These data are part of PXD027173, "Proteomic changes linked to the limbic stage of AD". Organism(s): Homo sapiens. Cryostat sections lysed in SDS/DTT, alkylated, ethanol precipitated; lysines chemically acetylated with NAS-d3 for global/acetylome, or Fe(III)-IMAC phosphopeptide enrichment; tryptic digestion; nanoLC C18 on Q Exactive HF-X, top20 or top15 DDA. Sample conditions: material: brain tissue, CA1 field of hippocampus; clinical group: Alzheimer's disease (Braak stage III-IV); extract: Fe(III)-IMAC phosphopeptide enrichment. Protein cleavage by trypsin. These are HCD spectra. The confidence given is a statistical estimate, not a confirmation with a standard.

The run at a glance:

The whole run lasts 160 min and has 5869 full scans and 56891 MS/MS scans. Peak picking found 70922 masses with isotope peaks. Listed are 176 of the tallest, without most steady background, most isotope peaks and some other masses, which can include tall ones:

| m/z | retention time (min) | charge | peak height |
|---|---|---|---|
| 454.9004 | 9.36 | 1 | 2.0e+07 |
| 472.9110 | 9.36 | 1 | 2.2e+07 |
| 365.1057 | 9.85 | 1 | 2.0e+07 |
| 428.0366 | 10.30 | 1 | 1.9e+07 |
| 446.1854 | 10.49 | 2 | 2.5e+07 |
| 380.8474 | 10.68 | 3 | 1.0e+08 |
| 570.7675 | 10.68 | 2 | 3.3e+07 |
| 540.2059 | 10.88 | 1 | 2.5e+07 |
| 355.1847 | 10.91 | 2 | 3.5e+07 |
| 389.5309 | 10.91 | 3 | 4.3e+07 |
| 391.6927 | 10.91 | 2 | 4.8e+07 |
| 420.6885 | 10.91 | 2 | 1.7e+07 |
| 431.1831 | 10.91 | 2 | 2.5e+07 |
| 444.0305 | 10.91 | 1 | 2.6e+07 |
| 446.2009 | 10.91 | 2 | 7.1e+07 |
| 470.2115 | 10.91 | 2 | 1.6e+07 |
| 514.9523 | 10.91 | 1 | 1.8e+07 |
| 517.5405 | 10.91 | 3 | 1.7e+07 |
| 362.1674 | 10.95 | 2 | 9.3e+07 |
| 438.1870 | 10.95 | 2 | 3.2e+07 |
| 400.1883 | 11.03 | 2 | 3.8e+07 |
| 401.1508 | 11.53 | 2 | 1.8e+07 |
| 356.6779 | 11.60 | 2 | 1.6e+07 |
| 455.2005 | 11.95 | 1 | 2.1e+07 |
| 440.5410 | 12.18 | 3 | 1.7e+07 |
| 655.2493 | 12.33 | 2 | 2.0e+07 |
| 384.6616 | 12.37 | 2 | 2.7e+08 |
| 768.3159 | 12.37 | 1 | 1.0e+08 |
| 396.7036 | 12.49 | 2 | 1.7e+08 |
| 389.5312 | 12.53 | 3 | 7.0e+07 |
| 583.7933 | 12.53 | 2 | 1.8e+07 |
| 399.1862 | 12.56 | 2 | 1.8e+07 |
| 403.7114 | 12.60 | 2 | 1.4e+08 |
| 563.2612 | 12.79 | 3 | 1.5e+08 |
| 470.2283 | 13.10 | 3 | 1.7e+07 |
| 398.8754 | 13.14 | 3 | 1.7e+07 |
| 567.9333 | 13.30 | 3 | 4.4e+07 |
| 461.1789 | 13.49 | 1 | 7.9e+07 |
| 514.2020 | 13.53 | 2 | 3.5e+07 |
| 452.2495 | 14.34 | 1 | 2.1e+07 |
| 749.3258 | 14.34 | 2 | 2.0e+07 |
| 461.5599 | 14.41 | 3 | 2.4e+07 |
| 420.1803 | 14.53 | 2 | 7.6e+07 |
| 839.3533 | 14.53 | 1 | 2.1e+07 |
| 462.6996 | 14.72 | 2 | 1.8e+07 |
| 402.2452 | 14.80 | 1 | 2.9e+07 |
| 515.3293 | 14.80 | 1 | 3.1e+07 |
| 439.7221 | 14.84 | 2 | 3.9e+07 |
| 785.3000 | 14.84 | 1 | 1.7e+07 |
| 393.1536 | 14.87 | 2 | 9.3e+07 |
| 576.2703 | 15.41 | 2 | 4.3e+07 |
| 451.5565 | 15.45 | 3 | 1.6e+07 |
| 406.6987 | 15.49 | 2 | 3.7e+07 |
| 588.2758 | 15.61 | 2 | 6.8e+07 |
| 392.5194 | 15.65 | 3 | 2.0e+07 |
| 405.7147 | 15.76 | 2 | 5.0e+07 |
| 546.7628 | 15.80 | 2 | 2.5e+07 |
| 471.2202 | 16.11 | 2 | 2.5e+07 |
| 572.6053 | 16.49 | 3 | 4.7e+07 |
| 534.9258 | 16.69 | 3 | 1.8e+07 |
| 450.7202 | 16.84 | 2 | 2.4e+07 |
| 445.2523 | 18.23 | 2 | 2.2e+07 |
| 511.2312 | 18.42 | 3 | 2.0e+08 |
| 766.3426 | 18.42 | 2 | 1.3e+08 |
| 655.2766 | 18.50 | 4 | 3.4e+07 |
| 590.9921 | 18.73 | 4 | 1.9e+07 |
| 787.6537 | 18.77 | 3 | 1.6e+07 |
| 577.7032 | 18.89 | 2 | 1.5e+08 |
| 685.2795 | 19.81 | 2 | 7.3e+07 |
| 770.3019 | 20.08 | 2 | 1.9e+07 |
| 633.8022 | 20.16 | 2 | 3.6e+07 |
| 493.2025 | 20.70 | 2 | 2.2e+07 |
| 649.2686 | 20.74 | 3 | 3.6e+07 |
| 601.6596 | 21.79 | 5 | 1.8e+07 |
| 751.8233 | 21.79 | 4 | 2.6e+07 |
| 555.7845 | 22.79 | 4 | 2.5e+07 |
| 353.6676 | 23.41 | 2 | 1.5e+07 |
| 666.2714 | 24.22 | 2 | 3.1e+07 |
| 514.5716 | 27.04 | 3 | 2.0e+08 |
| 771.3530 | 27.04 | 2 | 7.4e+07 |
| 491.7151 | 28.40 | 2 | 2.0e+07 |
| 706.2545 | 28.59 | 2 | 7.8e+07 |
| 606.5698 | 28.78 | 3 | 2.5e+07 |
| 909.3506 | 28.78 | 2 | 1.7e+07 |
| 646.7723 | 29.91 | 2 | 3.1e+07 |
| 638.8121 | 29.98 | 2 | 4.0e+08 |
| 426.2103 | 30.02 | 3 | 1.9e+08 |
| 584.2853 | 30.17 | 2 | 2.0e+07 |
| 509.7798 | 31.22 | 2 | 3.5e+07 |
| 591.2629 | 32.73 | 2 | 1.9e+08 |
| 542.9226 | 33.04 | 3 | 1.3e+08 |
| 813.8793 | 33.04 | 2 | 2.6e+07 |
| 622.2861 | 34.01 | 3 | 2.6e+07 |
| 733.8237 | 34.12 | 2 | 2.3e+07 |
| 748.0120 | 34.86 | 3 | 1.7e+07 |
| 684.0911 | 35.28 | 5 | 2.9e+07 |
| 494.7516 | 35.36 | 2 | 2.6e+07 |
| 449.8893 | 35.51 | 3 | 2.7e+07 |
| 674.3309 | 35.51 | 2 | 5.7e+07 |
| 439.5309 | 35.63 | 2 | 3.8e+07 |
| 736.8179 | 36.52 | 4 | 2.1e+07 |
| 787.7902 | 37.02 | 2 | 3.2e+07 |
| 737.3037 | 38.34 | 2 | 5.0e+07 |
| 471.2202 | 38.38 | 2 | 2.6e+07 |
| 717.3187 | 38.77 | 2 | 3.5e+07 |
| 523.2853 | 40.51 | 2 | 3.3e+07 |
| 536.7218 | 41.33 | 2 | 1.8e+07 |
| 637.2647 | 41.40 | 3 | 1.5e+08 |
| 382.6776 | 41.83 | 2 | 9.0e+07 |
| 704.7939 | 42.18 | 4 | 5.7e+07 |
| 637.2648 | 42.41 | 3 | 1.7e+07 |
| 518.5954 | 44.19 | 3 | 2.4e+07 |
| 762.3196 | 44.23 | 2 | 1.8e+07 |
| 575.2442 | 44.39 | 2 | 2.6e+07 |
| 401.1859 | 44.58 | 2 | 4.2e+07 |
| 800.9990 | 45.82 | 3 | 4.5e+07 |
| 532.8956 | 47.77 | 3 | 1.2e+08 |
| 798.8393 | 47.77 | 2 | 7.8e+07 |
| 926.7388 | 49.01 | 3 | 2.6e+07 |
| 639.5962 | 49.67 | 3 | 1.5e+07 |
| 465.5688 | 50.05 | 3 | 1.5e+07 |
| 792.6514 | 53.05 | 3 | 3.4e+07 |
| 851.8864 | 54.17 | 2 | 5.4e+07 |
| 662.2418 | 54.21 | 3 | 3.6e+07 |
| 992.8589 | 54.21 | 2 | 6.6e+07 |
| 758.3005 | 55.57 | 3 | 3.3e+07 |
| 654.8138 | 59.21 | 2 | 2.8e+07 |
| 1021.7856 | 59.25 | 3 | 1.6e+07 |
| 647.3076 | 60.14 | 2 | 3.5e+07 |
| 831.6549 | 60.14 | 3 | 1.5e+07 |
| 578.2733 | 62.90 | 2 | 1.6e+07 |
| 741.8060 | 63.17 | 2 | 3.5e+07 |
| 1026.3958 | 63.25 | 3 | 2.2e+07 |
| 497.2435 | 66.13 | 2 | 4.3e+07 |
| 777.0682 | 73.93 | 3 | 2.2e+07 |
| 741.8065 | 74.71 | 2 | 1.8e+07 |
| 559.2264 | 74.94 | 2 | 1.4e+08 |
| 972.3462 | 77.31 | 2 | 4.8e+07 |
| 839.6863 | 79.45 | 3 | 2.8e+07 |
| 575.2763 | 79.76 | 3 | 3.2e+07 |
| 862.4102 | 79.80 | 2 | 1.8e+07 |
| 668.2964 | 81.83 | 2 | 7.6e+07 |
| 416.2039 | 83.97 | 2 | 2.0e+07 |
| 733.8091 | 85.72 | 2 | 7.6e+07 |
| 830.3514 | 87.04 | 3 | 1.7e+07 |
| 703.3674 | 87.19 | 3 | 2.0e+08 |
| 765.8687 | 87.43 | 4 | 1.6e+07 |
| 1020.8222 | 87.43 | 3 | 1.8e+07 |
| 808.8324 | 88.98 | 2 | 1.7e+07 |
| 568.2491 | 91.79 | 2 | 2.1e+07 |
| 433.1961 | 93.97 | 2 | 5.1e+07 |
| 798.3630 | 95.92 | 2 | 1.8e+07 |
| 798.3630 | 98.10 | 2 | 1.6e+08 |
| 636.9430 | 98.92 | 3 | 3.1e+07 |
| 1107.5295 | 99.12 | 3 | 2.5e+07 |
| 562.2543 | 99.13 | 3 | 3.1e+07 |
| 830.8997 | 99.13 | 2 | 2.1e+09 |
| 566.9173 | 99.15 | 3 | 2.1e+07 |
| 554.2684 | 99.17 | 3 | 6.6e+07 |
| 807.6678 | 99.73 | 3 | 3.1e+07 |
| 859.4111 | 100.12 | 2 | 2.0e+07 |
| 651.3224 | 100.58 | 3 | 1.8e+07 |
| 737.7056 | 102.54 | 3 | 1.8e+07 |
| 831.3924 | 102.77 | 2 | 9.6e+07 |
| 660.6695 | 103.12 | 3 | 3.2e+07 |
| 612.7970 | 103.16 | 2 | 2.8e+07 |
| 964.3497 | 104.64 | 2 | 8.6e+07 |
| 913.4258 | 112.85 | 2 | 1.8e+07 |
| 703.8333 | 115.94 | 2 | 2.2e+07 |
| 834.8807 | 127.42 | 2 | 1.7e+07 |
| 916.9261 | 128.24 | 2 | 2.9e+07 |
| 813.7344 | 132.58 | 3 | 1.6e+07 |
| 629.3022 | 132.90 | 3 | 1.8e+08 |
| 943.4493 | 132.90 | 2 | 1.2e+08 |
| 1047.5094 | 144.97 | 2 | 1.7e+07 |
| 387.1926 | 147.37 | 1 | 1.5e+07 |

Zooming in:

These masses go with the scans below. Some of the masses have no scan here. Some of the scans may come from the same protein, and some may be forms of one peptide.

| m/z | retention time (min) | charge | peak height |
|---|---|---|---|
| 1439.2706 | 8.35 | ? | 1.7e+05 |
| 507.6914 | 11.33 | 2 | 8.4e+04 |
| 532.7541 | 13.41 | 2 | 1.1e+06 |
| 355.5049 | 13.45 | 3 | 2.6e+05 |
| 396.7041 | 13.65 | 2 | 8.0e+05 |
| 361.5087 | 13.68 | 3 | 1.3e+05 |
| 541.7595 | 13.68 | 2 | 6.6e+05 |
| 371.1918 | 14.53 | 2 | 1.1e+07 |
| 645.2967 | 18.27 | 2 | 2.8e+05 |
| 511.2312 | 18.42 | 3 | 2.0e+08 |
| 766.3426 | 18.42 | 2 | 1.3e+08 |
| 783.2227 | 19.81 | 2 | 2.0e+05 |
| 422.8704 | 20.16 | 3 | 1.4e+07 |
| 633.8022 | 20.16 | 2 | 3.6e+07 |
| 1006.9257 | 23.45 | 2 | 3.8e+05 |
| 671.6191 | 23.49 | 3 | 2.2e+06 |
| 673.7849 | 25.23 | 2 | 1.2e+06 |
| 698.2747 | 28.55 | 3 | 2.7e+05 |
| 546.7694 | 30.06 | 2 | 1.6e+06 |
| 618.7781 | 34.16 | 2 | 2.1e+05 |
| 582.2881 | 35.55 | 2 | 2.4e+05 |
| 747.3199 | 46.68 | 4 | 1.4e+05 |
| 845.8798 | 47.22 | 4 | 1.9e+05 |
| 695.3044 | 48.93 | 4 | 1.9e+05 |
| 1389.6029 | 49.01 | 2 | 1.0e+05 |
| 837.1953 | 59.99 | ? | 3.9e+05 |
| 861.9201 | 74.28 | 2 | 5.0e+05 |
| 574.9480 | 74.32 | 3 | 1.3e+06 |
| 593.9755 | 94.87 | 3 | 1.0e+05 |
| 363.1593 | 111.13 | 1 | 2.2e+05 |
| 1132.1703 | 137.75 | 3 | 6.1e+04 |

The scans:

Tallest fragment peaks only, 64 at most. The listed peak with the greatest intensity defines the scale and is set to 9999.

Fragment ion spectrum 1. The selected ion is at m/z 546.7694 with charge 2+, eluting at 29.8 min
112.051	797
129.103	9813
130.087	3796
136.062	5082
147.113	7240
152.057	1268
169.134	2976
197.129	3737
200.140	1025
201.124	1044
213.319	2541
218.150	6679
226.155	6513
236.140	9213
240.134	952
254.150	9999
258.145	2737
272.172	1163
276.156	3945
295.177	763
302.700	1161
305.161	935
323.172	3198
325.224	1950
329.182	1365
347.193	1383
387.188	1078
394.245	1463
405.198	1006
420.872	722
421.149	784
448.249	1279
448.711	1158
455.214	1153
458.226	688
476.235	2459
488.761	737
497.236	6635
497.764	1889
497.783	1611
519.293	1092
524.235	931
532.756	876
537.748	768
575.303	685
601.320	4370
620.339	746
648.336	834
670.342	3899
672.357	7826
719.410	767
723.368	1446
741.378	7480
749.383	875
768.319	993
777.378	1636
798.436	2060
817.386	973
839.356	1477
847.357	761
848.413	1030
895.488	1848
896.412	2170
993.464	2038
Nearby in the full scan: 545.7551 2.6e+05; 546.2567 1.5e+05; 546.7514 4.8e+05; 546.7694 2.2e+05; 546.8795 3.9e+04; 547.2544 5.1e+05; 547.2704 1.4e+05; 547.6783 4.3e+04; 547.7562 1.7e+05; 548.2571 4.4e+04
Putative peptide: VPKS(ph)PVEEK
Estimated confidence: almost certain, 99%
Source protein: Neurofilament medium polypeptide (NEFM, P07197)
Matched peaks: 129.103 is y1-H2O | 130.087 is y1-NH3 | 147.113 is y1 | 169.134 is a2 | 197.129 is b2 | 258.145 is y2-H2O | 276.156 is y2 | 325.224 is b3 | 387.188 is y3-H2O | 394.245 is b4-H3PO4 | 405.198 is y3 | 448.249 is y8-H3PO4 2+ | 448.711 is y7 2+ | 455.214 is internal PVEE | 497.236 is y8 2+ | 497.783 is parent-H3PO4 2+ | 601.320 is y5 | 719.410 is b7-H3PO4 | 768.319 is y6 | 798.436 is y7-H3PO4 | 817.386 is b7 | 895.488 is y8-H3PO4 | 896.412 is y7 | 993.464 is y8

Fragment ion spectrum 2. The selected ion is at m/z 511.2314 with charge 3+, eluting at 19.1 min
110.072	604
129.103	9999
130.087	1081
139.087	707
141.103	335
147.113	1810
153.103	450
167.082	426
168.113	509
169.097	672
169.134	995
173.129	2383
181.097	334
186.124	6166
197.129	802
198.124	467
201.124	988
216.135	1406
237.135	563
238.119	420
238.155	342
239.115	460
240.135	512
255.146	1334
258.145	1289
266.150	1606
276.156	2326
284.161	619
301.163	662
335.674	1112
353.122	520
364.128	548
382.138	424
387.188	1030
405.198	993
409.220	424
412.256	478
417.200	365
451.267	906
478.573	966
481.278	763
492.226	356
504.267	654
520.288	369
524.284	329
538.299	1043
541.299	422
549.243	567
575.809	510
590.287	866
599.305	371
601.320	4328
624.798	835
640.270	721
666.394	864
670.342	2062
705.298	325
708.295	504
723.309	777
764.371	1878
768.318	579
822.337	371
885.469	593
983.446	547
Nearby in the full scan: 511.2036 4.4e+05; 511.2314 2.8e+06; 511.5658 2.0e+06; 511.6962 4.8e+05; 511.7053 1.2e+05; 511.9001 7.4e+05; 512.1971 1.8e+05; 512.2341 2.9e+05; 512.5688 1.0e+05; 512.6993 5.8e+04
Putative peptide: GKS(ph)PVSKS(ph)PVEEK
Estimated confidence: almost certain, 99%
Source protein: Neurofilament medium polypeptide (NEFM, P07197)
Matched peaks: 129.103 is y1-H2O | 130.087 is y1-NH3 | 147.113 is y1 | 168.113 is b2-H2O | 169.097 is b2-NH3 | 169.134 is internal PV-CO | 186.124 is b2 | 197.129 is internal PV | 198.124 is internal SK-H2O | 216.135 is internal SK | 255.146 is b3-H3PO4 | 258.145 is y2-H2O | 266.150 is internal PVS-H2O | 276.156 is y2 | 284.161 is internal PVS | 301.163 is y5 2+ | 335.674 is y6-H3PO4 2+ | 353.122 is b3 | 364.128 is internal S(ph)PV | 387.188 is y3-H2O | 405.198 is y3 | 412.256 is internal PVSK | 417.200 is b8-H3PO4 2+ | 451.267 is b5-H3PO4 | 478.573 is parent-H3PO4 3+ | 492.226 is y8 2+ | 504.267 is y4 | 538.299 is b6-H3PO4 | 541.299 is y10-H3PO4 2+ | 549.243 is b5 | 590.287 is y10 2+ | 601.320 is y5 | 624.798 is y11-H3PO4 2+ | 666.394 is b7-H3PO4 | 670.342 is y6-H3PO4 | 764.371 is b7 | 768.318 is y6 | 885.469 is y8-H3PO4 | 983.446 is y8

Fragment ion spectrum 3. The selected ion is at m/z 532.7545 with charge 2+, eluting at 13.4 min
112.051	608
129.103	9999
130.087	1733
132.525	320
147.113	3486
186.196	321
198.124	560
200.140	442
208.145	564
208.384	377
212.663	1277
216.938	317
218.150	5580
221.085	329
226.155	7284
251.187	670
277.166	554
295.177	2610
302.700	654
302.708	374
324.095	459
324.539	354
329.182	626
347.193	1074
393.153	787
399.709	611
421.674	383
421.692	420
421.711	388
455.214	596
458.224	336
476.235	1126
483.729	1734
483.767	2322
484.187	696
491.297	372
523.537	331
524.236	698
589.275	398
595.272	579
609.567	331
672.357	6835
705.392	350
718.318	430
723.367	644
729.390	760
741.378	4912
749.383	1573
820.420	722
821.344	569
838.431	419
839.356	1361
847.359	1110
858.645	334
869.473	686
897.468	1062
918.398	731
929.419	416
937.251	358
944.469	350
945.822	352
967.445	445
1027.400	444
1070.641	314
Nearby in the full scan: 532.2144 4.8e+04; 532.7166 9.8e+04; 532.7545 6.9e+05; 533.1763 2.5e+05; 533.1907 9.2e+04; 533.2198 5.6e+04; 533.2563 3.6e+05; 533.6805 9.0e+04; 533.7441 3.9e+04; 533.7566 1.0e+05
Putative peptide: PKS(ph)PVEEAK
Estimated confidence: almost certain, 99%
Source protein: Neurofilament medium polypeptide (NEFM, P07197)
Matched peaks: 129.103 is y1-H2O | 130.087 is y1-NH3 | 147.113 is y1 | 200.140 is y2-H2O | 208.145 is b2-H2O | 218.150 is y2 | 226.155 is b2 | 295.177 is b3-H3PO4 | 329.182 is y3-H2O | 347.193 is y3 | 393.153 is b3 | 455.214 is internal PVEE | 458.224 is y4-H2O | 476.235 is y4 | 483.767 is parent-H3PO4 2+ | 491.297 is b5-H3PO4 | 589.275 is b5 | 672.357 is y6 | 718.318 is b6 | 741.378 is y7-H3PO4 | 749.383 is b7-H3PO4 | 820.420 is b8-H3PO4 | 821.344 is y7-H2O | 839.356 is y7 | 847.359 is b7 | 869.473 is y8-H3PO4 | 918.398 is b8 | 967.445 is y8

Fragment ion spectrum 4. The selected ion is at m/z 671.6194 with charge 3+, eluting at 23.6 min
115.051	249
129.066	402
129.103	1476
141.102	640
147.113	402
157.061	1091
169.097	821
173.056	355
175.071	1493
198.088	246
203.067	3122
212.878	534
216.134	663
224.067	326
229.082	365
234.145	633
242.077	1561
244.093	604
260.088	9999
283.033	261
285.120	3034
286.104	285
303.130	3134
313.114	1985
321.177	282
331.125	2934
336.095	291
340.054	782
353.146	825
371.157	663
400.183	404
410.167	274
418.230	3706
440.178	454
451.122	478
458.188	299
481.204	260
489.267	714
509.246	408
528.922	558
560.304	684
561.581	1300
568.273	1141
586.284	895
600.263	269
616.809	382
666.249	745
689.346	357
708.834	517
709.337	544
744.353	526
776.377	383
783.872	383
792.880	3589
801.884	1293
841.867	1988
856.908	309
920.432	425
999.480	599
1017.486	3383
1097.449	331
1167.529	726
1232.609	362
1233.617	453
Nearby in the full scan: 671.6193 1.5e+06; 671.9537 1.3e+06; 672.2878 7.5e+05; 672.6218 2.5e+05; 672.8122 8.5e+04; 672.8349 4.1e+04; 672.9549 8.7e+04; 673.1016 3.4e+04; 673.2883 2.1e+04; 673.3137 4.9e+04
Putative peptide: SDGAPAS(ph)DSKPGSSEAAPSSK
Estimated confidence: highly likely, 95%
Source protein: Brain acid soluble protein 1 (BASP1, P80723)
Matched peaks: 129.066 is internal GA | 129.103 is y1-H2O | 141.102 is internal AP-CO | 147.113 is y1 | 169.097 is internal AP | 173.056 is internal DG | 175.071 is a2 | 203.067 is b2 | 216.134 is y2-H2O | 234.145 is y2 | 242.077 is b3-H2O | 244.093 is internal DGA | 260.088 is b3 | 283.033 is internal S(ph)D | 303.130 is a4 | 313.114 is b4-H2O | 321.177 is y3 | 331.125 is b4 | 336.095 is internal PAS(ph) | 410.167 is b5-H2O | 418.230 is y4 | 451.122 is internal PAS(ph)D | 458.188 is internal PGSSE | 481.204 is b6-H2O | 489.267 is y5 | 509.246 is y11 2+ | 560.304 is y6 | 616.809 is y13 2+ | 666.249 is internal PAS(ph)DSK | 689.346 is y7 | 708.834 is y15-H3PO4 2+ | 709.337 is y15-H3PO4 2+ isotope | 744.353 is y16-H3PO4 2+ | 776.377 is y8 | 792.880 is y17-H3PO4 2+ | 841.867 is y17 2+ | 856.908 is y19-H3PO4 2+ | 920.432 is y10 | 999.480 is y11-H2O | 1017.486 is y11 | 1232.609 is y13 | 1233.617 is y13 isotope

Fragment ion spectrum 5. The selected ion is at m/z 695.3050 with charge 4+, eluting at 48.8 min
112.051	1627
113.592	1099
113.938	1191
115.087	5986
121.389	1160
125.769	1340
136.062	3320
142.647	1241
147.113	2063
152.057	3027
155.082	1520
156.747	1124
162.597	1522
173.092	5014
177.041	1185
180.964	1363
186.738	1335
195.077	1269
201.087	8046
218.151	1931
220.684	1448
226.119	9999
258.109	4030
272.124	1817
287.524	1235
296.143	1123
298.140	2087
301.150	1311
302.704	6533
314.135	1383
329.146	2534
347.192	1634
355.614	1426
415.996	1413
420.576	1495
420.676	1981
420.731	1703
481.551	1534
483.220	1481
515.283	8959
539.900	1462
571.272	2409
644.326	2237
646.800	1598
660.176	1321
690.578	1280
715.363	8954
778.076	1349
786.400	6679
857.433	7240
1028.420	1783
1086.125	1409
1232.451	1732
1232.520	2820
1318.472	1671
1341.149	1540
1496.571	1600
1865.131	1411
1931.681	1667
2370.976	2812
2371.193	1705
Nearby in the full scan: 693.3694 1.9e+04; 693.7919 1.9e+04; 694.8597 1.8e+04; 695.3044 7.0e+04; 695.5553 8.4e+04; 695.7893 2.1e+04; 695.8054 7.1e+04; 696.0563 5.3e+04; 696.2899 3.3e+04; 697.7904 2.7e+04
Putative peptide: AEGAATEEEGT(ph)PKESEPQAAAEPAEAK
Estimated confidence: about even, 45%
Runners-up: AEGAATEEEGTPKES(ph)EPQAAAEPAEAK - less likely, 25%; AEGAAT(ph)EEEGTPKESEPQAAAEPAEAK - less likely, 20%
The fragments leave the site open.
Source protein: Brain acid soluble protein 1 (BASP1, P80723)
Matched peaks, assuming the first: 147.113 is y1 | 173.092 is a2 | 201.087 is b2 | 218.151 is y2 | 226.119 is internal PQ | 258.109 is b3 | 272.124 is internal AAE | 298.140 is internal AEP | 301.150 is a4 | 314.135 is internal SEP | 329.146 is b4 | 347.192 is y3 | 483.220 is b6-H2O | 515.283 is y5 | 571.272 is internal PKESE | 644.326 is y6 | 715.363 is y7 | 786.400 is y8 | 857.433 is y9 | 1028.420 is b11-H3PO4

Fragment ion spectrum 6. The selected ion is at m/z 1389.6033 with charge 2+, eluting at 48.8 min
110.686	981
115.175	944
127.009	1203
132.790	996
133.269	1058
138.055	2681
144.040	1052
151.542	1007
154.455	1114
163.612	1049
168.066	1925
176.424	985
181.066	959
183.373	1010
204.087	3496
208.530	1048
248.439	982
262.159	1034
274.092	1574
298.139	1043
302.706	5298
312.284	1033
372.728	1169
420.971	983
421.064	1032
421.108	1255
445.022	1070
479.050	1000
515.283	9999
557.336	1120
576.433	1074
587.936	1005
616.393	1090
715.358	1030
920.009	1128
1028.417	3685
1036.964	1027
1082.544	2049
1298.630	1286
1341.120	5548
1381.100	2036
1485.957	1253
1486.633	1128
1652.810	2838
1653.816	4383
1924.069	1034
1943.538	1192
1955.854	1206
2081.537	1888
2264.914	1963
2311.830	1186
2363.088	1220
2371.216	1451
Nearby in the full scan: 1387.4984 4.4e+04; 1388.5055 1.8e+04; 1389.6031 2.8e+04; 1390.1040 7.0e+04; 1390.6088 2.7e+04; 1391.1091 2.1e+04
Putative peptide: AEGAATEEEGT(ph)PKESEPQAAAEPAEAK
Estimated confidence: about even, 55%
Runners-up: AEGAAT(ph)EEEGTPKESEPQAAAEPAEAK - less likely, 5%
The fragments leave the site open.
Source protein: Brain acid soluble protein 1 (BASP1, P80723), if the peptide is right
Matched peaks, assuming the first: 298.139 is internal AEP | 515.283 is y5 | 715.358 is y7 | 1028.417 is b11-H3PO4 | 1082.544 is y11 | 1298.630 is y13 | 1381.100 is parent-NH3 2+ | 1652.810 is y16 | 1653.816 is y16 isotope

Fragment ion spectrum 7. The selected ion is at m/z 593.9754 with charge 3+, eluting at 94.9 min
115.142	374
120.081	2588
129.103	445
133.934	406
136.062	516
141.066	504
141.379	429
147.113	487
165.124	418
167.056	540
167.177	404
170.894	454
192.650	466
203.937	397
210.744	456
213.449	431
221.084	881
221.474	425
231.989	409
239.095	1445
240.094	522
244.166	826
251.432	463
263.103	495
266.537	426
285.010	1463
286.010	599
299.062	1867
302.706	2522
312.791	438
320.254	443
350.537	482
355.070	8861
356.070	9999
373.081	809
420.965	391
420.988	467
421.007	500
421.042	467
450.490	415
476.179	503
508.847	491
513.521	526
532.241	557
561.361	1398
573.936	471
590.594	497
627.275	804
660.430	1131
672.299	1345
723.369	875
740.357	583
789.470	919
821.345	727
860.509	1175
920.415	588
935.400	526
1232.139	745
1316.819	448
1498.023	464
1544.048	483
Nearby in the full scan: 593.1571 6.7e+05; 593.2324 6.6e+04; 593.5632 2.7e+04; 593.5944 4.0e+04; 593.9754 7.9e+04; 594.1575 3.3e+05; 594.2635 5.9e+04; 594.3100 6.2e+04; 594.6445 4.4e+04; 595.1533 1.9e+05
Putative peptide: S(ph)PVKEEAVAEVVTITK
Estimated confidence: highly likely, 90%
Source protein: Neurofilament medium polypeptide (NEFM, P07197)
Matched peaks: 129.103 is y1-H2O | 147.113 is y1 | 561.361 is y5 | 660.430 is y6 | 723.369 is b7-H3PO4 | 789.470 is y7 | 821.345 is b7 | 860.509 is y8 | 920.415 is b8

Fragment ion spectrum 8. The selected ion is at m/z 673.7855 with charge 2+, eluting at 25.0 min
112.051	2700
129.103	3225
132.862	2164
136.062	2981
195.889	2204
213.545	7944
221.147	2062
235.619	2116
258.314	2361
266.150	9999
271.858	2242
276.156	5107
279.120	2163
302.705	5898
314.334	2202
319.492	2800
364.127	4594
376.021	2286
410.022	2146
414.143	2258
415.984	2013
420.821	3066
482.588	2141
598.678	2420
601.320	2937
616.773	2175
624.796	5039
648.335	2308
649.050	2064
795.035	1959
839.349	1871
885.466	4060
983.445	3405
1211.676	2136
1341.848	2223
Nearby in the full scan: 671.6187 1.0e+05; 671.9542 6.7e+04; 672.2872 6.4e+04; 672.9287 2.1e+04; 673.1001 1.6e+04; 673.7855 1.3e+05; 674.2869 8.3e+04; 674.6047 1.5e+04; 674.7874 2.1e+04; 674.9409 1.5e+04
Compared with scan 2, this peptide measures about 185.12 Da lighter. Recurring here: that scan's y2, y5 and y8. Moved by the same mass: scan 2's b5 to 364.127 (b3 here).
Putative peptide: S(ph)PVSKS(ph)PVEEK
Estimated confidence: highly likely, 85%
Source protein: Neurofilament medium polypeptide (NEFM, P07197)
Matched peaks: 129.103 is y1-H2O | 266.150 is b3-H3PO4 | 276.156 is y2 | 364.127 is b3 | 601.320 is y5 | 624.796 is parent-H3PO4 2+ | 885.466 is y8-H3PO4 | 983.445 is y8

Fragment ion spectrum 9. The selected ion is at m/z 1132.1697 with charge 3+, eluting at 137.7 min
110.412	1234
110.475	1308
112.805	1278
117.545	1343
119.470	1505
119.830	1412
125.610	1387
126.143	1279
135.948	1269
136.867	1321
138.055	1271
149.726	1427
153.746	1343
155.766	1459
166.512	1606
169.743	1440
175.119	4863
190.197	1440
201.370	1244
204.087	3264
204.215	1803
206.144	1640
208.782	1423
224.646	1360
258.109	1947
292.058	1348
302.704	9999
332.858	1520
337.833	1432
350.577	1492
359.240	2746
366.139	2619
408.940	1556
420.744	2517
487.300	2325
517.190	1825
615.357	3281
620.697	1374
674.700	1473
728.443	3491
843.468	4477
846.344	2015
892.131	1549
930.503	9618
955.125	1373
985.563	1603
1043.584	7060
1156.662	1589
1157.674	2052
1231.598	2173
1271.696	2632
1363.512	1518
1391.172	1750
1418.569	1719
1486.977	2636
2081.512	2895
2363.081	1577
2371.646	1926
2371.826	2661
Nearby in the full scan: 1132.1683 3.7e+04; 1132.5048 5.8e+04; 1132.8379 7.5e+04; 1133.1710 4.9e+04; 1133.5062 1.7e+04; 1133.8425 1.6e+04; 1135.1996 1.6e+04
Putative peptide: TS(ph)SGSDTDIYSFHSATEQEDLLSDIQQAIR
Estimated confidence: less likely, 15%
Runners-up: TSSGS(ph)DTDIYSFHSATEQEDLLSDIQQAIR - less likely, 15%; TSSGSDTDIYSFHS(ph)ATEQEDLLSDIQQAIR - less likely, 15%; TSSGSDTDIYS(ph)FHSATEQEDLLSDIQQAIR - less likely, 15%
The fragments leave the site open.
Source protein: Formin-2 (FMN2, Q9NZ56), if the peptide is right
Matched peaks, assuming the first: 175.119 is y1 | 258.109 is b3-H3PO4 | 359.240 is y3 | 487.300 is y4 | 517.190 is b6-H3PO4 | 615.357 is y5 | 728.443 is y6 | 843.468 is y7 | 846.344 is b9-H3PO4 | 930.503 is y8 | 1043.584 is y9 | 1156.662 is y10 | 1157.674 is y10 isotope | 1271.696 is y11

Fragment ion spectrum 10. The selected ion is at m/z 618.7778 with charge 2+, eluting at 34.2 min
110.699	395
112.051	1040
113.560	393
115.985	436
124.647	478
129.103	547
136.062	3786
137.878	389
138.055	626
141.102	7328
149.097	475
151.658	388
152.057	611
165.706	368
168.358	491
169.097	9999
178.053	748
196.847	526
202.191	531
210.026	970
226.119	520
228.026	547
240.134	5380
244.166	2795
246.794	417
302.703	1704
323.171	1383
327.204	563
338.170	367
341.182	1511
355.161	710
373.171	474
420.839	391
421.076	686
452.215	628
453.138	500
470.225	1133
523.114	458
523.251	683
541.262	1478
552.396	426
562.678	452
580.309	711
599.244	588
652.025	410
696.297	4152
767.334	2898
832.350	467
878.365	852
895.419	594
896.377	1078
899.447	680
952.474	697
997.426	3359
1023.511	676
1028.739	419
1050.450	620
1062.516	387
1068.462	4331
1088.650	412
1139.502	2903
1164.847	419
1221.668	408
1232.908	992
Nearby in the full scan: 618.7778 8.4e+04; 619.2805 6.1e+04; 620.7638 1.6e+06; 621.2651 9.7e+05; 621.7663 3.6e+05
Putative peptide: PAATEAPSST(ph)PK
Estimated confidence: more likely than not, 80%
Runners-up: PAATEAPSS(ph)TPK - less likely, 10%; PAATEAPS(ph)STPK - less likely, 10%
The fragments leave the site open.
Source protein: Brain acid soluble protein 1 (BASP1, P80723)
Matched peaks, assuming the first: 129.103 is y1-H2O | 141.102 is a2 | 169.097 is b2 | 240.134 is b3 | 244.166 is y2 | 323.171 is b4-H2O | 327.204 is y3-H3PO4 | 341.182 is b4 | 373.171 is internal AATE | 452.215 is b5-H2O | 453.138 is internal PSST(ph) | 470.225 is b5 | 523.251 is b6-H2O | 541.262 is b6 | 599.244 is y5 | 696.297 is y6 | 767.334 is y7 | 878.365 is y8-H2O | 895.419 is b10-H3PO4 | 896.377 is y8 | 899.447 is y9-H3PO4 | 997.426 is y9 | 1050.450 is y10-H2O | 1068.462 is y10 | 1139.502 is y11

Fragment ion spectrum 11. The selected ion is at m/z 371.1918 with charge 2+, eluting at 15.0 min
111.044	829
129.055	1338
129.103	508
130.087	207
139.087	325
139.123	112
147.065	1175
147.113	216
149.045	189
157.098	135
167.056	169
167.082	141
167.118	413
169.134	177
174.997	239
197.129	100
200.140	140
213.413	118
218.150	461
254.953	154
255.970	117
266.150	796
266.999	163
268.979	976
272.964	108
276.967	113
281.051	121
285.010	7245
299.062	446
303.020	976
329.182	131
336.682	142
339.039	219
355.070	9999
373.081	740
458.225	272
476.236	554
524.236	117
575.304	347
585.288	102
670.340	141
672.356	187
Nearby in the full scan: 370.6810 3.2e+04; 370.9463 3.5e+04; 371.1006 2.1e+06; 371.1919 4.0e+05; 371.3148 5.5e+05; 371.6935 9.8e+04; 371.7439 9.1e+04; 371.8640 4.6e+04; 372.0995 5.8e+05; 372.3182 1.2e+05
Putative peptide: S(-h2o)PVEEAK
Estimated confidence: about even, 40%
Source protein: Neurofilament medium polypeptide (NEFM, P07197), if the peptide is right
Matched peaks: 129.103 is y1-H2O | 130.087 is y1-NH3 | 139.087 is a2 | 147.113 is y1 | 167.082 is b2 | 200.140 is y2-H2O | 218.150 is y2 | 266.150 is b3 | 329.182 is y3-H2O | 336.682 is y6 2+ | 458.225 is y4-H2O | 476.236 is y4 | 524.236 is b5 | 575.304 is y5 | 672.356 is y6

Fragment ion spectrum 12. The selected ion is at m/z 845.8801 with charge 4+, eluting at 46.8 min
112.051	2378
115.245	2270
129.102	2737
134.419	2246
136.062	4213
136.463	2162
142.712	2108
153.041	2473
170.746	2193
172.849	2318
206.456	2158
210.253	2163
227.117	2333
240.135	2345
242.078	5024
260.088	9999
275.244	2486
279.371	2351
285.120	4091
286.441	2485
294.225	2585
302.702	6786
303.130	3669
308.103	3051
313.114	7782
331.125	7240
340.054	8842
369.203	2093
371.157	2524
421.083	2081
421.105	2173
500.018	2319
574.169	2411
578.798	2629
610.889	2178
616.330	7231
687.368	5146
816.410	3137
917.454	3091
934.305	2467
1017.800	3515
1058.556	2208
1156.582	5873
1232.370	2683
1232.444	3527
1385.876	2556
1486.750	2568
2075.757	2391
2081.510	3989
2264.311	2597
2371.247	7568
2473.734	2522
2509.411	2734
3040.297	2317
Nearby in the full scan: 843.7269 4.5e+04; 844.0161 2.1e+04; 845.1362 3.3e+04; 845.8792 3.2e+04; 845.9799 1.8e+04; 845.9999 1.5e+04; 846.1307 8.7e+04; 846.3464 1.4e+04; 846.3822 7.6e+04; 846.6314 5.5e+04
Putative peptide: SDGAPASDSKPGS(ph)SEAAPSSKETPAATEAPSSTPK
Estimated confidence: less likely, 10%
Runners-up: SDGAPASDSKPGSS(ph)EAAPSSKETPAATEAPSSTPK - less likely, 10%; SDGAPASDS(ph)KPGSSEAAPSSKETPAATEAPSSTPK - less likely, 10%; SDGAPAS(ph)DSKPGSSEAAPSSKETPAATEAPSSTPK - less likely, 10%
The fragments leave the site open.
Source protein: Brain acid soluble protein 1 (BASP1, P80723), if the peptide is right
Matched peaks, assuming the first: 129.102 is y1-H2O | 240.135 is internal APA | 242.078 is b3-H2O | 260.088 is b3 | 303.130 is a4 | 313.114 is b4-H2O | 331.125 is b4 | 371.157 is internal PASD | 578.798 is y12 2+ | 616.330 is y6 | 687.368 is y7 | 816.410 is y8 | 917.454 is y9 | 1156.582 is y12

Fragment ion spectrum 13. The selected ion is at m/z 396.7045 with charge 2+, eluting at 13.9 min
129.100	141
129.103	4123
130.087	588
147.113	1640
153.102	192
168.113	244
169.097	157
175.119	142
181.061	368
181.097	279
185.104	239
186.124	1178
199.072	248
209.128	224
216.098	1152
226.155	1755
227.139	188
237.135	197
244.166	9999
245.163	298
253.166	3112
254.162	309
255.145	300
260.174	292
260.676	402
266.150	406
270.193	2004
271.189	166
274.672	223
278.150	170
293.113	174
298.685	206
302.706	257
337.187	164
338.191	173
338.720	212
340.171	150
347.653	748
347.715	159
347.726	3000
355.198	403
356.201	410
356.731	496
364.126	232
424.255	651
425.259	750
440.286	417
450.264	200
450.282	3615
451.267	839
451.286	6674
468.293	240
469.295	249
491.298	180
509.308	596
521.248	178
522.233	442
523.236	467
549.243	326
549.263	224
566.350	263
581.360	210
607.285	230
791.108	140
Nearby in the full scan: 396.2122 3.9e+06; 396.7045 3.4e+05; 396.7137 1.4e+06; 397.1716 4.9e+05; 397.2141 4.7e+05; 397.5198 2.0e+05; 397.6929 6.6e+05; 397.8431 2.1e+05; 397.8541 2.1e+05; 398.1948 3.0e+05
Putative peptide: GKS(ph)PVPK
Estimated confidence: almost certain, 98%
Source protein: Neurofilament medium polypeptide (NEFM, P07197)
Matched peaks: 129.103 is y1-H2O | 130.087 is y1-NH3 | 147.113 is y1 | 168.113 is b2-H2O | 169.097 is b2-NH3 | 186.124 is b2 | 226.155 is y2-H2O | 227.139 is y2-NH3 | 244.166 is y2 | 255.145 is b3-H3PO4 | 347.715 is parent-H3PO4 2+ | 364.126 is internal S(ph)PV | 440.286 is y4 | 451.267 is b5-H3PO4 | 509.308 is y5-H3PO4 | 521.248 is a5 | 549.243 is b5 | 607.285 is y5

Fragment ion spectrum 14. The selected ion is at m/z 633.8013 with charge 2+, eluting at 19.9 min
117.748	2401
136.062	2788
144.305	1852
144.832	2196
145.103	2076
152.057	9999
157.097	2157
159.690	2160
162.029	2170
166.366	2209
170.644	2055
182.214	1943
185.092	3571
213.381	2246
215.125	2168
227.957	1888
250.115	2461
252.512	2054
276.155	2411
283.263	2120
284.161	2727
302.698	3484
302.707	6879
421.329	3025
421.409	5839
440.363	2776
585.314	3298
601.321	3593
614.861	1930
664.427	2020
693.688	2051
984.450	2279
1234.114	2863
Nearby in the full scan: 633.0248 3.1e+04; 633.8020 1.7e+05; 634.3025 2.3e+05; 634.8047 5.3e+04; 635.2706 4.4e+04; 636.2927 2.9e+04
Against scan 8, the neutral mass is about 79.97 Da lighter. Shared peaks include scan 8's y2 and y5. Shifted by that mass: scan 8's b3 to 284.161.
Putative peptide: SPVSKS(ph)PVEEK
Estimated confidence: more likely than not, 65%
Runners-up: SPVS(ph)KSPVEEK - less likely, 25%
The fragments leave the site open.
Source protein: Neurofilament medium polypeptide (NEFM, P07197)
Matched peaks, assuming the first: 157.097 is a2 | 185.092 is b2 | 276.155 is y2 | 284.161 is b3 | 601.321 is y5

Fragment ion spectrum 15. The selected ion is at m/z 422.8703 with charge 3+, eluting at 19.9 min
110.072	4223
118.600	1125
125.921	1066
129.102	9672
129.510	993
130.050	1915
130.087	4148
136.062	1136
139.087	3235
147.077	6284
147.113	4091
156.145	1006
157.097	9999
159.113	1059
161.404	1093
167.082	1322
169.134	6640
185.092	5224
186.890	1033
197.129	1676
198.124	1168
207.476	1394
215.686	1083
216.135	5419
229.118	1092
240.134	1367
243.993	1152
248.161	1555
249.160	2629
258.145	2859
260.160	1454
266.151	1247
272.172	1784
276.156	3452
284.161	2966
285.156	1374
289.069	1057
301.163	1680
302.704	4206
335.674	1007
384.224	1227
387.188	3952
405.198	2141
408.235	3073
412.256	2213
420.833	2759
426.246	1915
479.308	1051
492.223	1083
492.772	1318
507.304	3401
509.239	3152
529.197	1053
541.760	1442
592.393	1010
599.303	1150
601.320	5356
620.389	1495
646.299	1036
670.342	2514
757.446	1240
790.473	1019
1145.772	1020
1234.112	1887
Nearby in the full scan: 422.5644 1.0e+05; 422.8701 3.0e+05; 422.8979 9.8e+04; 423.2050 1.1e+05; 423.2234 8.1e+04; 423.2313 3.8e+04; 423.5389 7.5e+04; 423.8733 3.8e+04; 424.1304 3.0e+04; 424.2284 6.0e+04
Relative to scan 8, the neutral mass is about 79.97 Da lighter. Recurring here: that scan's y2 and y5. Shifted by that mass: that scan's b3 to 284.161.
Putative peptide: SPVSKS(ph)PVEEK
Estimated confidence: almost certain, 98%
Source protein: Neurofilament medium polypeptide (NEFM, P07197)
Matched peaks: 129.102 is y1-H2O | 130.087 is y1-NH3 | 147.113 is y1 | 157.097 is a2 | 167.082 is b2-H2O | 185.092 is b2 | 258.145 is y2-H2O | 266.151 is b3-H2O | 276.156 is y2 | 284.161 is b3 | 301.163 is y5 2+ | 335.674 is y6-H3PO4 2+ | 387.188 is y3-H2O | 405.198 is y3 | 412.256 is internal PVSK | 492.223 is y8 2+ | 492.772 is y9-H3PO4 2+ | 541.760 is y9 2+ | 601.320 is y5 | 670.342 is y6-H3PO4

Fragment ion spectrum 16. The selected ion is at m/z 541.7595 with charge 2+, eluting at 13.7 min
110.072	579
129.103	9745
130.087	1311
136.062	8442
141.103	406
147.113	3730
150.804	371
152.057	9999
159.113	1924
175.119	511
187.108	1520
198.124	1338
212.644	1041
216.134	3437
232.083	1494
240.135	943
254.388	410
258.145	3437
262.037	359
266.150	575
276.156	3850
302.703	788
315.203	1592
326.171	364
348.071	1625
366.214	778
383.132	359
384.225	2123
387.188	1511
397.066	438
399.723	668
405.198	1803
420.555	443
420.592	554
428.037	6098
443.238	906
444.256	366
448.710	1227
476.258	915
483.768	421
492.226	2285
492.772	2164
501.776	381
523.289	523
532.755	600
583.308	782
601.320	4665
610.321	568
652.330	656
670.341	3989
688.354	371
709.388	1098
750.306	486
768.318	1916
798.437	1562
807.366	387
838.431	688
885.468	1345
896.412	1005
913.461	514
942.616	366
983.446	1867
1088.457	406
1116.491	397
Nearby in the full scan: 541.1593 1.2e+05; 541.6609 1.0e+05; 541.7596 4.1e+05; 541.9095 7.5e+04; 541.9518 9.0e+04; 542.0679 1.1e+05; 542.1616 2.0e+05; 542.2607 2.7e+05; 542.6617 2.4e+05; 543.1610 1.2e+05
Relative to scan 15, the neutral mass is about 184.08 Da lighter. Shared peaks include that scan's y1, y2, y3, y5 and y8 2+.
Putative peptide: VSKS(ph)PVEEK
Estimated confidence: almost certain, 99%
Source protein: Neurofilament medium polypeptide (NEFM, P07197)
Matched peaks: 129.103 is y1-H2O | 130.087 is y1-NH3 | 147.113 is y1 | 159.113 is a2 | 187.108 is b2 | 198.124 is internal SK-H2O | 216.134 is internal SK | 258.145 is y2-H2O | 276.156 is y2 | 315.203 is b3 | 326.171 is internal PVE | 383.132 is internal SKS(ph) | 384.225 is b4-H3PO4 | 387.188 is y3-H2O | 399.723 is y7-H3PO4 2+ | 405.198 is y3 | 443.238 is y8-H3PO4 2+ | 448.710 is y7 2+ | 492.226 is y8 2+ | 492.772 is parent-H3PO4 2+ | 532.755 is parent-H2O 2+ | 583.308 is y5-H2O | 601.320 is y5 | 670.341 is y6-H3PO4 | 709.388 is b7-H3PO4 | 750.306 is y6-H2O | 768.318 is y6 | 798.437 is y7-H3PO4 | 807.366 is b7 | 838.431 is b8-H3PO4 | 885.468 is y8-H3PO4 | 896.412 is y7 | 983.446 is y8

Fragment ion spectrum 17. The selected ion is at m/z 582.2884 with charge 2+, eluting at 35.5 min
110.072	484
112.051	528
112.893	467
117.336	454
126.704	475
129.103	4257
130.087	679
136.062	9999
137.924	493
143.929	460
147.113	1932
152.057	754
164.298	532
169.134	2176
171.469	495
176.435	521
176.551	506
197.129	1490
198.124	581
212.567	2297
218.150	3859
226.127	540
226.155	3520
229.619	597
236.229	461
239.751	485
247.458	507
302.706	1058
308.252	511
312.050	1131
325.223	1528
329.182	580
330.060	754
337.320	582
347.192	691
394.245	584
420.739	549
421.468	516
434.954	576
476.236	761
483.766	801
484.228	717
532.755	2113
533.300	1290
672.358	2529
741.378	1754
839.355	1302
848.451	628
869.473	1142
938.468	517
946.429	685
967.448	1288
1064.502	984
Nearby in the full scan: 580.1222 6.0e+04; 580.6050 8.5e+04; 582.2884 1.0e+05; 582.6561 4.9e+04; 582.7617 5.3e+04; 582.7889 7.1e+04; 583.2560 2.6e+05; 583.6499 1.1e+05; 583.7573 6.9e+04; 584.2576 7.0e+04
Relative to scan 3, the neutral mass is about 99.07 Da heavier. Shared peaks include scan 3's y1, y2, y3, y4, y6, y7 and y8. Shifted by that mass: that scan's b2 to 325.223 (b3 here), b7 to 946.429 (b8 here).
Putative peptide: VPKS(ph)PVEEAK
Estimated confidence: almost certain, 99%
Source protein: Neurofilament medium polypeptide (NEFM, P07197)
Matched peaks: 129.103 is y1-H2O | 130.087 is y1-NH3 | 147.113 is y1 | 169.134 is a2 | 197.129 is b2 | 218.150 is y2 | 226.155 is internal PK | 325.223 is b3 | 329.182 is y3-H2O | 347.192 is y3 | 394.245 is b4-H3PO4 | 476.236 is y4 | 483.766 is y9-H3PO4 2+ | 484.228 is y8 2+ | 532.755 is y9 2+ | 533.300 is parent-H3PO4 2+ | 672.358 is y6 | 741.378 is y7-H3PO4 | 839.355 is y7 | 848.451 is b8-H3PO4 | 869.473 is y8-H3PO4 | 946.429 is b8 | 967.448 is y8 | 1064.502 is y9

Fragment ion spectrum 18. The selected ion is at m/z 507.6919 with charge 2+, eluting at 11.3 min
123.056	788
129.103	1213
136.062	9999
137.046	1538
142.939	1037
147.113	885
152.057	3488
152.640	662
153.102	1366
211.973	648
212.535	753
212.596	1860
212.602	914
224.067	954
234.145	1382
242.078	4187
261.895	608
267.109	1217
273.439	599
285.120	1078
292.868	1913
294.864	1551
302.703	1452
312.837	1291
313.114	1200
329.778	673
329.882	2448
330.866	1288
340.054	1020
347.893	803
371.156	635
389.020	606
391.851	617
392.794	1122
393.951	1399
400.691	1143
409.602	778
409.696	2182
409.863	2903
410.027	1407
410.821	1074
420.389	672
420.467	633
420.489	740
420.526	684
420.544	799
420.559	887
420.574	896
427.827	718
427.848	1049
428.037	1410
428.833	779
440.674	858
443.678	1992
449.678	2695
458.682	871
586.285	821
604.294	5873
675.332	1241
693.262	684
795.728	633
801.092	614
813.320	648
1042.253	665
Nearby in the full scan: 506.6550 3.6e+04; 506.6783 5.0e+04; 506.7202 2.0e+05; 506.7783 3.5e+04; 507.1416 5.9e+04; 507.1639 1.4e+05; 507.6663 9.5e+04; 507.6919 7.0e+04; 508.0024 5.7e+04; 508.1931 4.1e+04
Putative peptide: S(ph)DGAPASDSK
Estimated confidence: more likely than not, 75%
Source protein: Brain acid soluble protein 1 (BASP1, P80723), if the peptide is right
Matched peaks: 129.103 is y1-H2O | 147.113 is y1 | 234.145 is y2 | 242.078 is b3-H3PO4 | 313.114 is b4-H3PO4 | 340.054 is b3 | 586.285 is y6-H2O | 604.294 is y6 | 675.332 is y7

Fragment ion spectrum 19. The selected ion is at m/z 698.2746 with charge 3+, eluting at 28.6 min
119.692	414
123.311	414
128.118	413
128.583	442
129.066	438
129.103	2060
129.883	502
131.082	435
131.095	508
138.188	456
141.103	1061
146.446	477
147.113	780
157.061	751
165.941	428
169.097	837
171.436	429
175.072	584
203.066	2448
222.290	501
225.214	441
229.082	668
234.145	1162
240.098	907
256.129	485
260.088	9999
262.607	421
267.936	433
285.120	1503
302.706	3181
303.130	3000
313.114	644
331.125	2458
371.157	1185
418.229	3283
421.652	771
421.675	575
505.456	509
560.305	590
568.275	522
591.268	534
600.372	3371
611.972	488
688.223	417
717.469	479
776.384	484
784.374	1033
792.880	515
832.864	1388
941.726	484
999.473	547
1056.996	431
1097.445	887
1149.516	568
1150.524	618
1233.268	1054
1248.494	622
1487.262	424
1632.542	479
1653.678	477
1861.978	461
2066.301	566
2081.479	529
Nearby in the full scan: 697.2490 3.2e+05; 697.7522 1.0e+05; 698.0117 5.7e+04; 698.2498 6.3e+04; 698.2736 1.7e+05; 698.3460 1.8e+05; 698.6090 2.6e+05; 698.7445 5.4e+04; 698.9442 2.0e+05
Putative peptide: SDGAPASDS(ph)KPGS(ph)SEAAPSSK
Estimated confidence: about even, 45%
Runners-up: SDGAPAS(ph)DSKPGS(ph)SEAAPSSK - less likely, 35%
The fragments leave the site open.
Source protein: Brain acid soluble protein 1 (BASP1, P80723), if the peptide is right
Matched peaks, assuming the first: 129.103 is y1-H2O | 147.113 is y1 | 175.072 is a2 | 203.066 is b2 | 234.145 is y2 | 256.129 is internal PAS | 260.088 is b3 | 303.130 is a4 | 313.114 is b4-H2O | 331.125 is b4 | 371.157 is internal PASD | 418.229 is y4 | 560.305 is y6 | 776.384 is y8 | 832.864 is y17-H3PO4 2+ | 999.473 is y11-H3PO4 | 1097.445 is y11

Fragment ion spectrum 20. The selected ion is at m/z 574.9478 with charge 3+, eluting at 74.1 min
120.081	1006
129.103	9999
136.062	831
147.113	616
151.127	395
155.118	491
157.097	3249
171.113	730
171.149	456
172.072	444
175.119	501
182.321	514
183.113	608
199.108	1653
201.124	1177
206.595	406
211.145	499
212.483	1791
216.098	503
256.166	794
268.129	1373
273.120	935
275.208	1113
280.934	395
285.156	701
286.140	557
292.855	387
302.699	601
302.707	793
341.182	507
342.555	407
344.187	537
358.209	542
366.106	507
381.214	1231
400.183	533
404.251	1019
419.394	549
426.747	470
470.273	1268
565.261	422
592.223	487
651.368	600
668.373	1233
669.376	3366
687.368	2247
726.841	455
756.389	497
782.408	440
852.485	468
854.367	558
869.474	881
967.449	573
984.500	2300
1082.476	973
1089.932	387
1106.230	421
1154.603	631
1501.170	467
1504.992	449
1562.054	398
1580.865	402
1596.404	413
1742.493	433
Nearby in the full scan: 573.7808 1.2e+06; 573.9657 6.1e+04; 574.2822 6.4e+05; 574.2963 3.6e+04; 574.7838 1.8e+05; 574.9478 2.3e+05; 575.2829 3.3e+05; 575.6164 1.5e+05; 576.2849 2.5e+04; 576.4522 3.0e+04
Putative peptide: GVVTNGLDLS(ph)PADEKK
Estimated confidence: almost certain, 99%
Source protein: Neurofilament medium polypeptide (NEFM, P07197)
Matched peaks: 129.103 is a2 | 147.113 is y1 | 157.097 is b2 | 171.113 is internal GL | 172.072 is internal NG | 183.113 is internal VT-H2O | 201.124 is internal VT | 216.098 is internal TN | 256.166 is b3 | 273.120 is internal TNG | 275.208 is y2 | 285.156 is internal NGL | 286.140 is internal GLD | 344.187 is y6 2+ | 400.183 is internal NGLD | 404.251 is y3 | 687.368 is y6 | 756.389 is b8 | 854.367 is y7 | 869.474 is b9 | 967.449 is y8 | 984.500 is y9-H3PO4 | 1082.476 is y9 | 1154.603 is y11-H3PO4

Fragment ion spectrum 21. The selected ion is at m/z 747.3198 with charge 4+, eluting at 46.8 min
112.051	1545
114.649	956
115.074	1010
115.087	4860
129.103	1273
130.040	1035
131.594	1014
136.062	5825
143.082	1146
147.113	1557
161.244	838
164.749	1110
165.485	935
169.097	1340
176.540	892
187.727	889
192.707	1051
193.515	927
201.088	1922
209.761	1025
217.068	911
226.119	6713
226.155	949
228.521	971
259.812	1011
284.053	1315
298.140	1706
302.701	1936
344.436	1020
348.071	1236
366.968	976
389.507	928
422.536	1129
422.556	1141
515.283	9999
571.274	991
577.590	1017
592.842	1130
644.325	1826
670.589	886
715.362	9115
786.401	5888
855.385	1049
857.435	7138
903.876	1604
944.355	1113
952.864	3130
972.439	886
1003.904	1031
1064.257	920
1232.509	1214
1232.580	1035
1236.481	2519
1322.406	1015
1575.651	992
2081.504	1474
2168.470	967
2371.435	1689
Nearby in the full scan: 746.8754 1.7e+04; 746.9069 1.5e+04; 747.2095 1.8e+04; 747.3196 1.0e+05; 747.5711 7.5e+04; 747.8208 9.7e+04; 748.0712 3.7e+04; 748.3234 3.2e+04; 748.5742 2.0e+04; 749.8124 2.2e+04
Putative peptide: KAEGAAT(ph)EEEGT(ph)PKESEPQAAAEPAEAK
Estimated confidence: about even, 50%
Runners-up: KAEGAATEEEGT(ph)PKES(ph)EPQAAAEPAEAK - less likely, 20%; KAEGAAT(ph)EEEGTPKES(ph)EPQAAAEPAEAK - less likely, 15%
The fragments leave the site open.
Source protein: Brain acid soluble protein 1 (BASP1, P80723)
Matched peaks, assuming the first: 129.103 is y1-H2O | 147.113 is y1 | 298.140 is internal AEP | 515.283 is y5 | 571.274 is internal PKESE | 644.325 is y6 | 715.362 is y7 | 786.401 is y8 | 857.435 is y9 | 903.876 is b17-H3PO4 2+ | 944.355 is b17-NH3 2+ | 952.864 is b17 2+

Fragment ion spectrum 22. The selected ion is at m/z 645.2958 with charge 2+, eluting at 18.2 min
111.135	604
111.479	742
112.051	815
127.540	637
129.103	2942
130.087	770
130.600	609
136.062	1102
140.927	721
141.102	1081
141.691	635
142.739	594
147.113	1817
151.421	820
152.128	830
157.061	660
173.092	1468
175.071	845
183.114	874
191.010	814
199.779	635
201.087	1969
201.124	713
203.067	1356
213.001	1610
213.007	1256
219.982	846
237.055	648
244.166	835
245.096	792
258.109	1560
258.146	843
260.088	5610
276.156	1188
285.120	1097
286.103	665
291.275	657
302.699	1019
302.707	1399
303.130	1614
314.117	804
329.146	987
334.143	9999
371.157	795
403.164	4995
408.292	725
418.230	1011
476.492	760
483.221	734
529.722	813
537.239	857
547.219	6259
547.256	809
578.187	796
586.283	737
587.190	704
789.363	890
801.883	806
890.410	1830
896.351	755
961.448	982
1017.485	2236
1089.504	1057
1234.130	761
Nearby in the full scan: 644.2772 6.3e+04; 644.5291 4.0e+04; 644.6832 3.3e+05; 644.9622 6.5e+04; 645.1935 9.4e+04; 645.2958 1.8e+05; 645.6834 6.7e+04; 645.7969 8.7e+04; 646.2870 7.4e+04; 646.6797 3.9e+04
Putative peptide: AEGAATEEEGTPK
Estimated confidence: almost certain, 99%
Source protein: Brain acid soluble protein 1 (BASP1, P80723)
Matched peaks: 129.103 is y1-H2O | 130.087 is y1-NH3 | 147.113 is y1 | 173.092 is a2 | 201.087 is b2 | 244.166 is y2 | 258.109 is b3 | 329.146 is b4 | 483.221 is b6-H2O | 789.363 is y7 | 890.410 is y8 | 961.448 is y9 | 1089.504 is y11

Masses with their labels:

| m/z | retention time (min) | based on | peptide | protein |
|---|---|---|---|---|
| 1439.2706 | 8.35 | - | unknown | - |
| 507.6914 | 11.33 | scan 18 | S(ph)DGAPASDSK (uncertain) | BASP1, if the peptide is right |
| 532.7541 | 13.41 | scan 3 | PKS(ph)PVEEAK | NEFM |
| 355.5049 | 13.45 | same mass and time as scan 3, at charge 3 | PKS(ph)PVEEAK | NEFM |
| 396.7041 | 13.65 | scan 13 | GKS(ph)PVPK | NEFM |
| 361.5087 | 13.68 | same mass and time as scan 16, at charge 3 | VSKS(ph)PVEEK | NEFM |
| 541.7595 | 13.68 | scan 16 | VSKS(ph)PVEEK | NEFM |
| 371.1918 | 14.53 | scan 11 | S(-h2o)PVEEAK (only a guess) | NEFM, if the peptide is right |
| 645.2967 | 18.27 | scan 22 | AEGAATEEEGTPK | BASP1 |
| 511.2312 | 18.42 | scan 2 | GKS(ph)PVSKS(ph)PVEEK | NEFM |
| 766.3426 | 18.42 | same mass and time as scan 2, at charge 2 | GKS(ph)PVSKS(ph)PVEEK | NEFM |
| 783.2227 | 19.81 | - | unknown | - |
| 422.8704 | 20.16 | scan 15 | SPVSKS(ph)PVEEK | NEFM |
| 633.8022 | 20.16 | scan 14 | SPVSKS(ph)PVEEK (site uncertain) | NEFM |
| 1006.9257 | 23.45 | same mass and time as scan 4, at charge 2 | SDGAPAS(ph)DSKPGSSEAAPSSK | BASP1 |
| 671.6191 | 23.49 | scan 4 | SDGAPAS(ph)DSKPGSSEAAPSSK | BASP1 |
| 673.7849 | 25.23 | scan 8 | S(ph)PVSKS(ph)PVEEK | NEFM |
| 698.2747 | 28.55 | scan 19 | SDGAPASDS(ph)KPGS(ph)SEAAPSSK (only a guess) | BASP1, if the peptide is right |
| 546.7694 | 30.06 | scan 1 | VPKS(ph)PVEEK | NEFM |
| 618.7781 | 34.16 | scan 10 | PAATEAPSST(ph)PK (site uncertain) | BASP1 |
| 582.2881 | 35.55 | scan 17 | VPKS(ph)PVEEAK | NEFM |
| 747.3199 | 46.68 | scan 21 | KAEGAAT(ph)EEEGT(ph)PKESEPQAAAEPAEAK (site uncertain) | BASP1 |
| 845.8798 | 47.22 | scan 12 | SDGAPASDSKPGS(ph)SEAAPSSKETPAATEAPSSTPK (only a guess) | BASP1, if the peptide is right |
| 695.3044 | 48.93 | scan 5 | AEGAATEEEGT(ph)PKESEPQAAAEPAEAK (site uncertain) | BASP1 |
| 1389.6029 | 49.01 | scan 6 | AEGAATEEEGT(ph)PKESEPQAAAEPAEAK (uncertain) | BASP1, if the peptide is right |
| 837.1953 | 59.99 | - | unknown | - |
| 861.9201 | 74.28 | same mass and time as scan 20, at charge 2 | GVVTNGLDLS(ph)PADEKK | NEFM |
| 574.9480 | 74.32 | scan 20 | GVVTNGLDLS(ph)PADEKK | NEFM |
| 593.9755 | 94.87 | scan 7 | S(ph)PVKEEAVAEVVTITK | NEFM |
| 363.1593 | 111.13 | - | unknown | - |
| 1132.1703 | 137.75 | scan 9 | TS(ph)SGSDTDIYSFHSATEQEDLLSDIQQAIR (only a guess) | FMN2, if the peptide is right |

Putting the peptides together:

- Scans 1, 2, 3, 7, 8, 13, 14, 15, 16, 17 and 20: 9 peptides of Neurofilament medium polypeptide (NEFM, P07197). These scans cover residues 617-632, 665-677, 682-691, 736-751 and 828-843 of its 916 residues. Scan 11 may belong here too.
- Scans 4, 5, 10, 21 and 22: 5 peptides of Brain acid soluble protein 1 (BASP1, P80723). These scans cover residues 25-52, 164-184 and 187-198 of its 227 residues. Scans 6, 12, 18 and 19 may belong here too.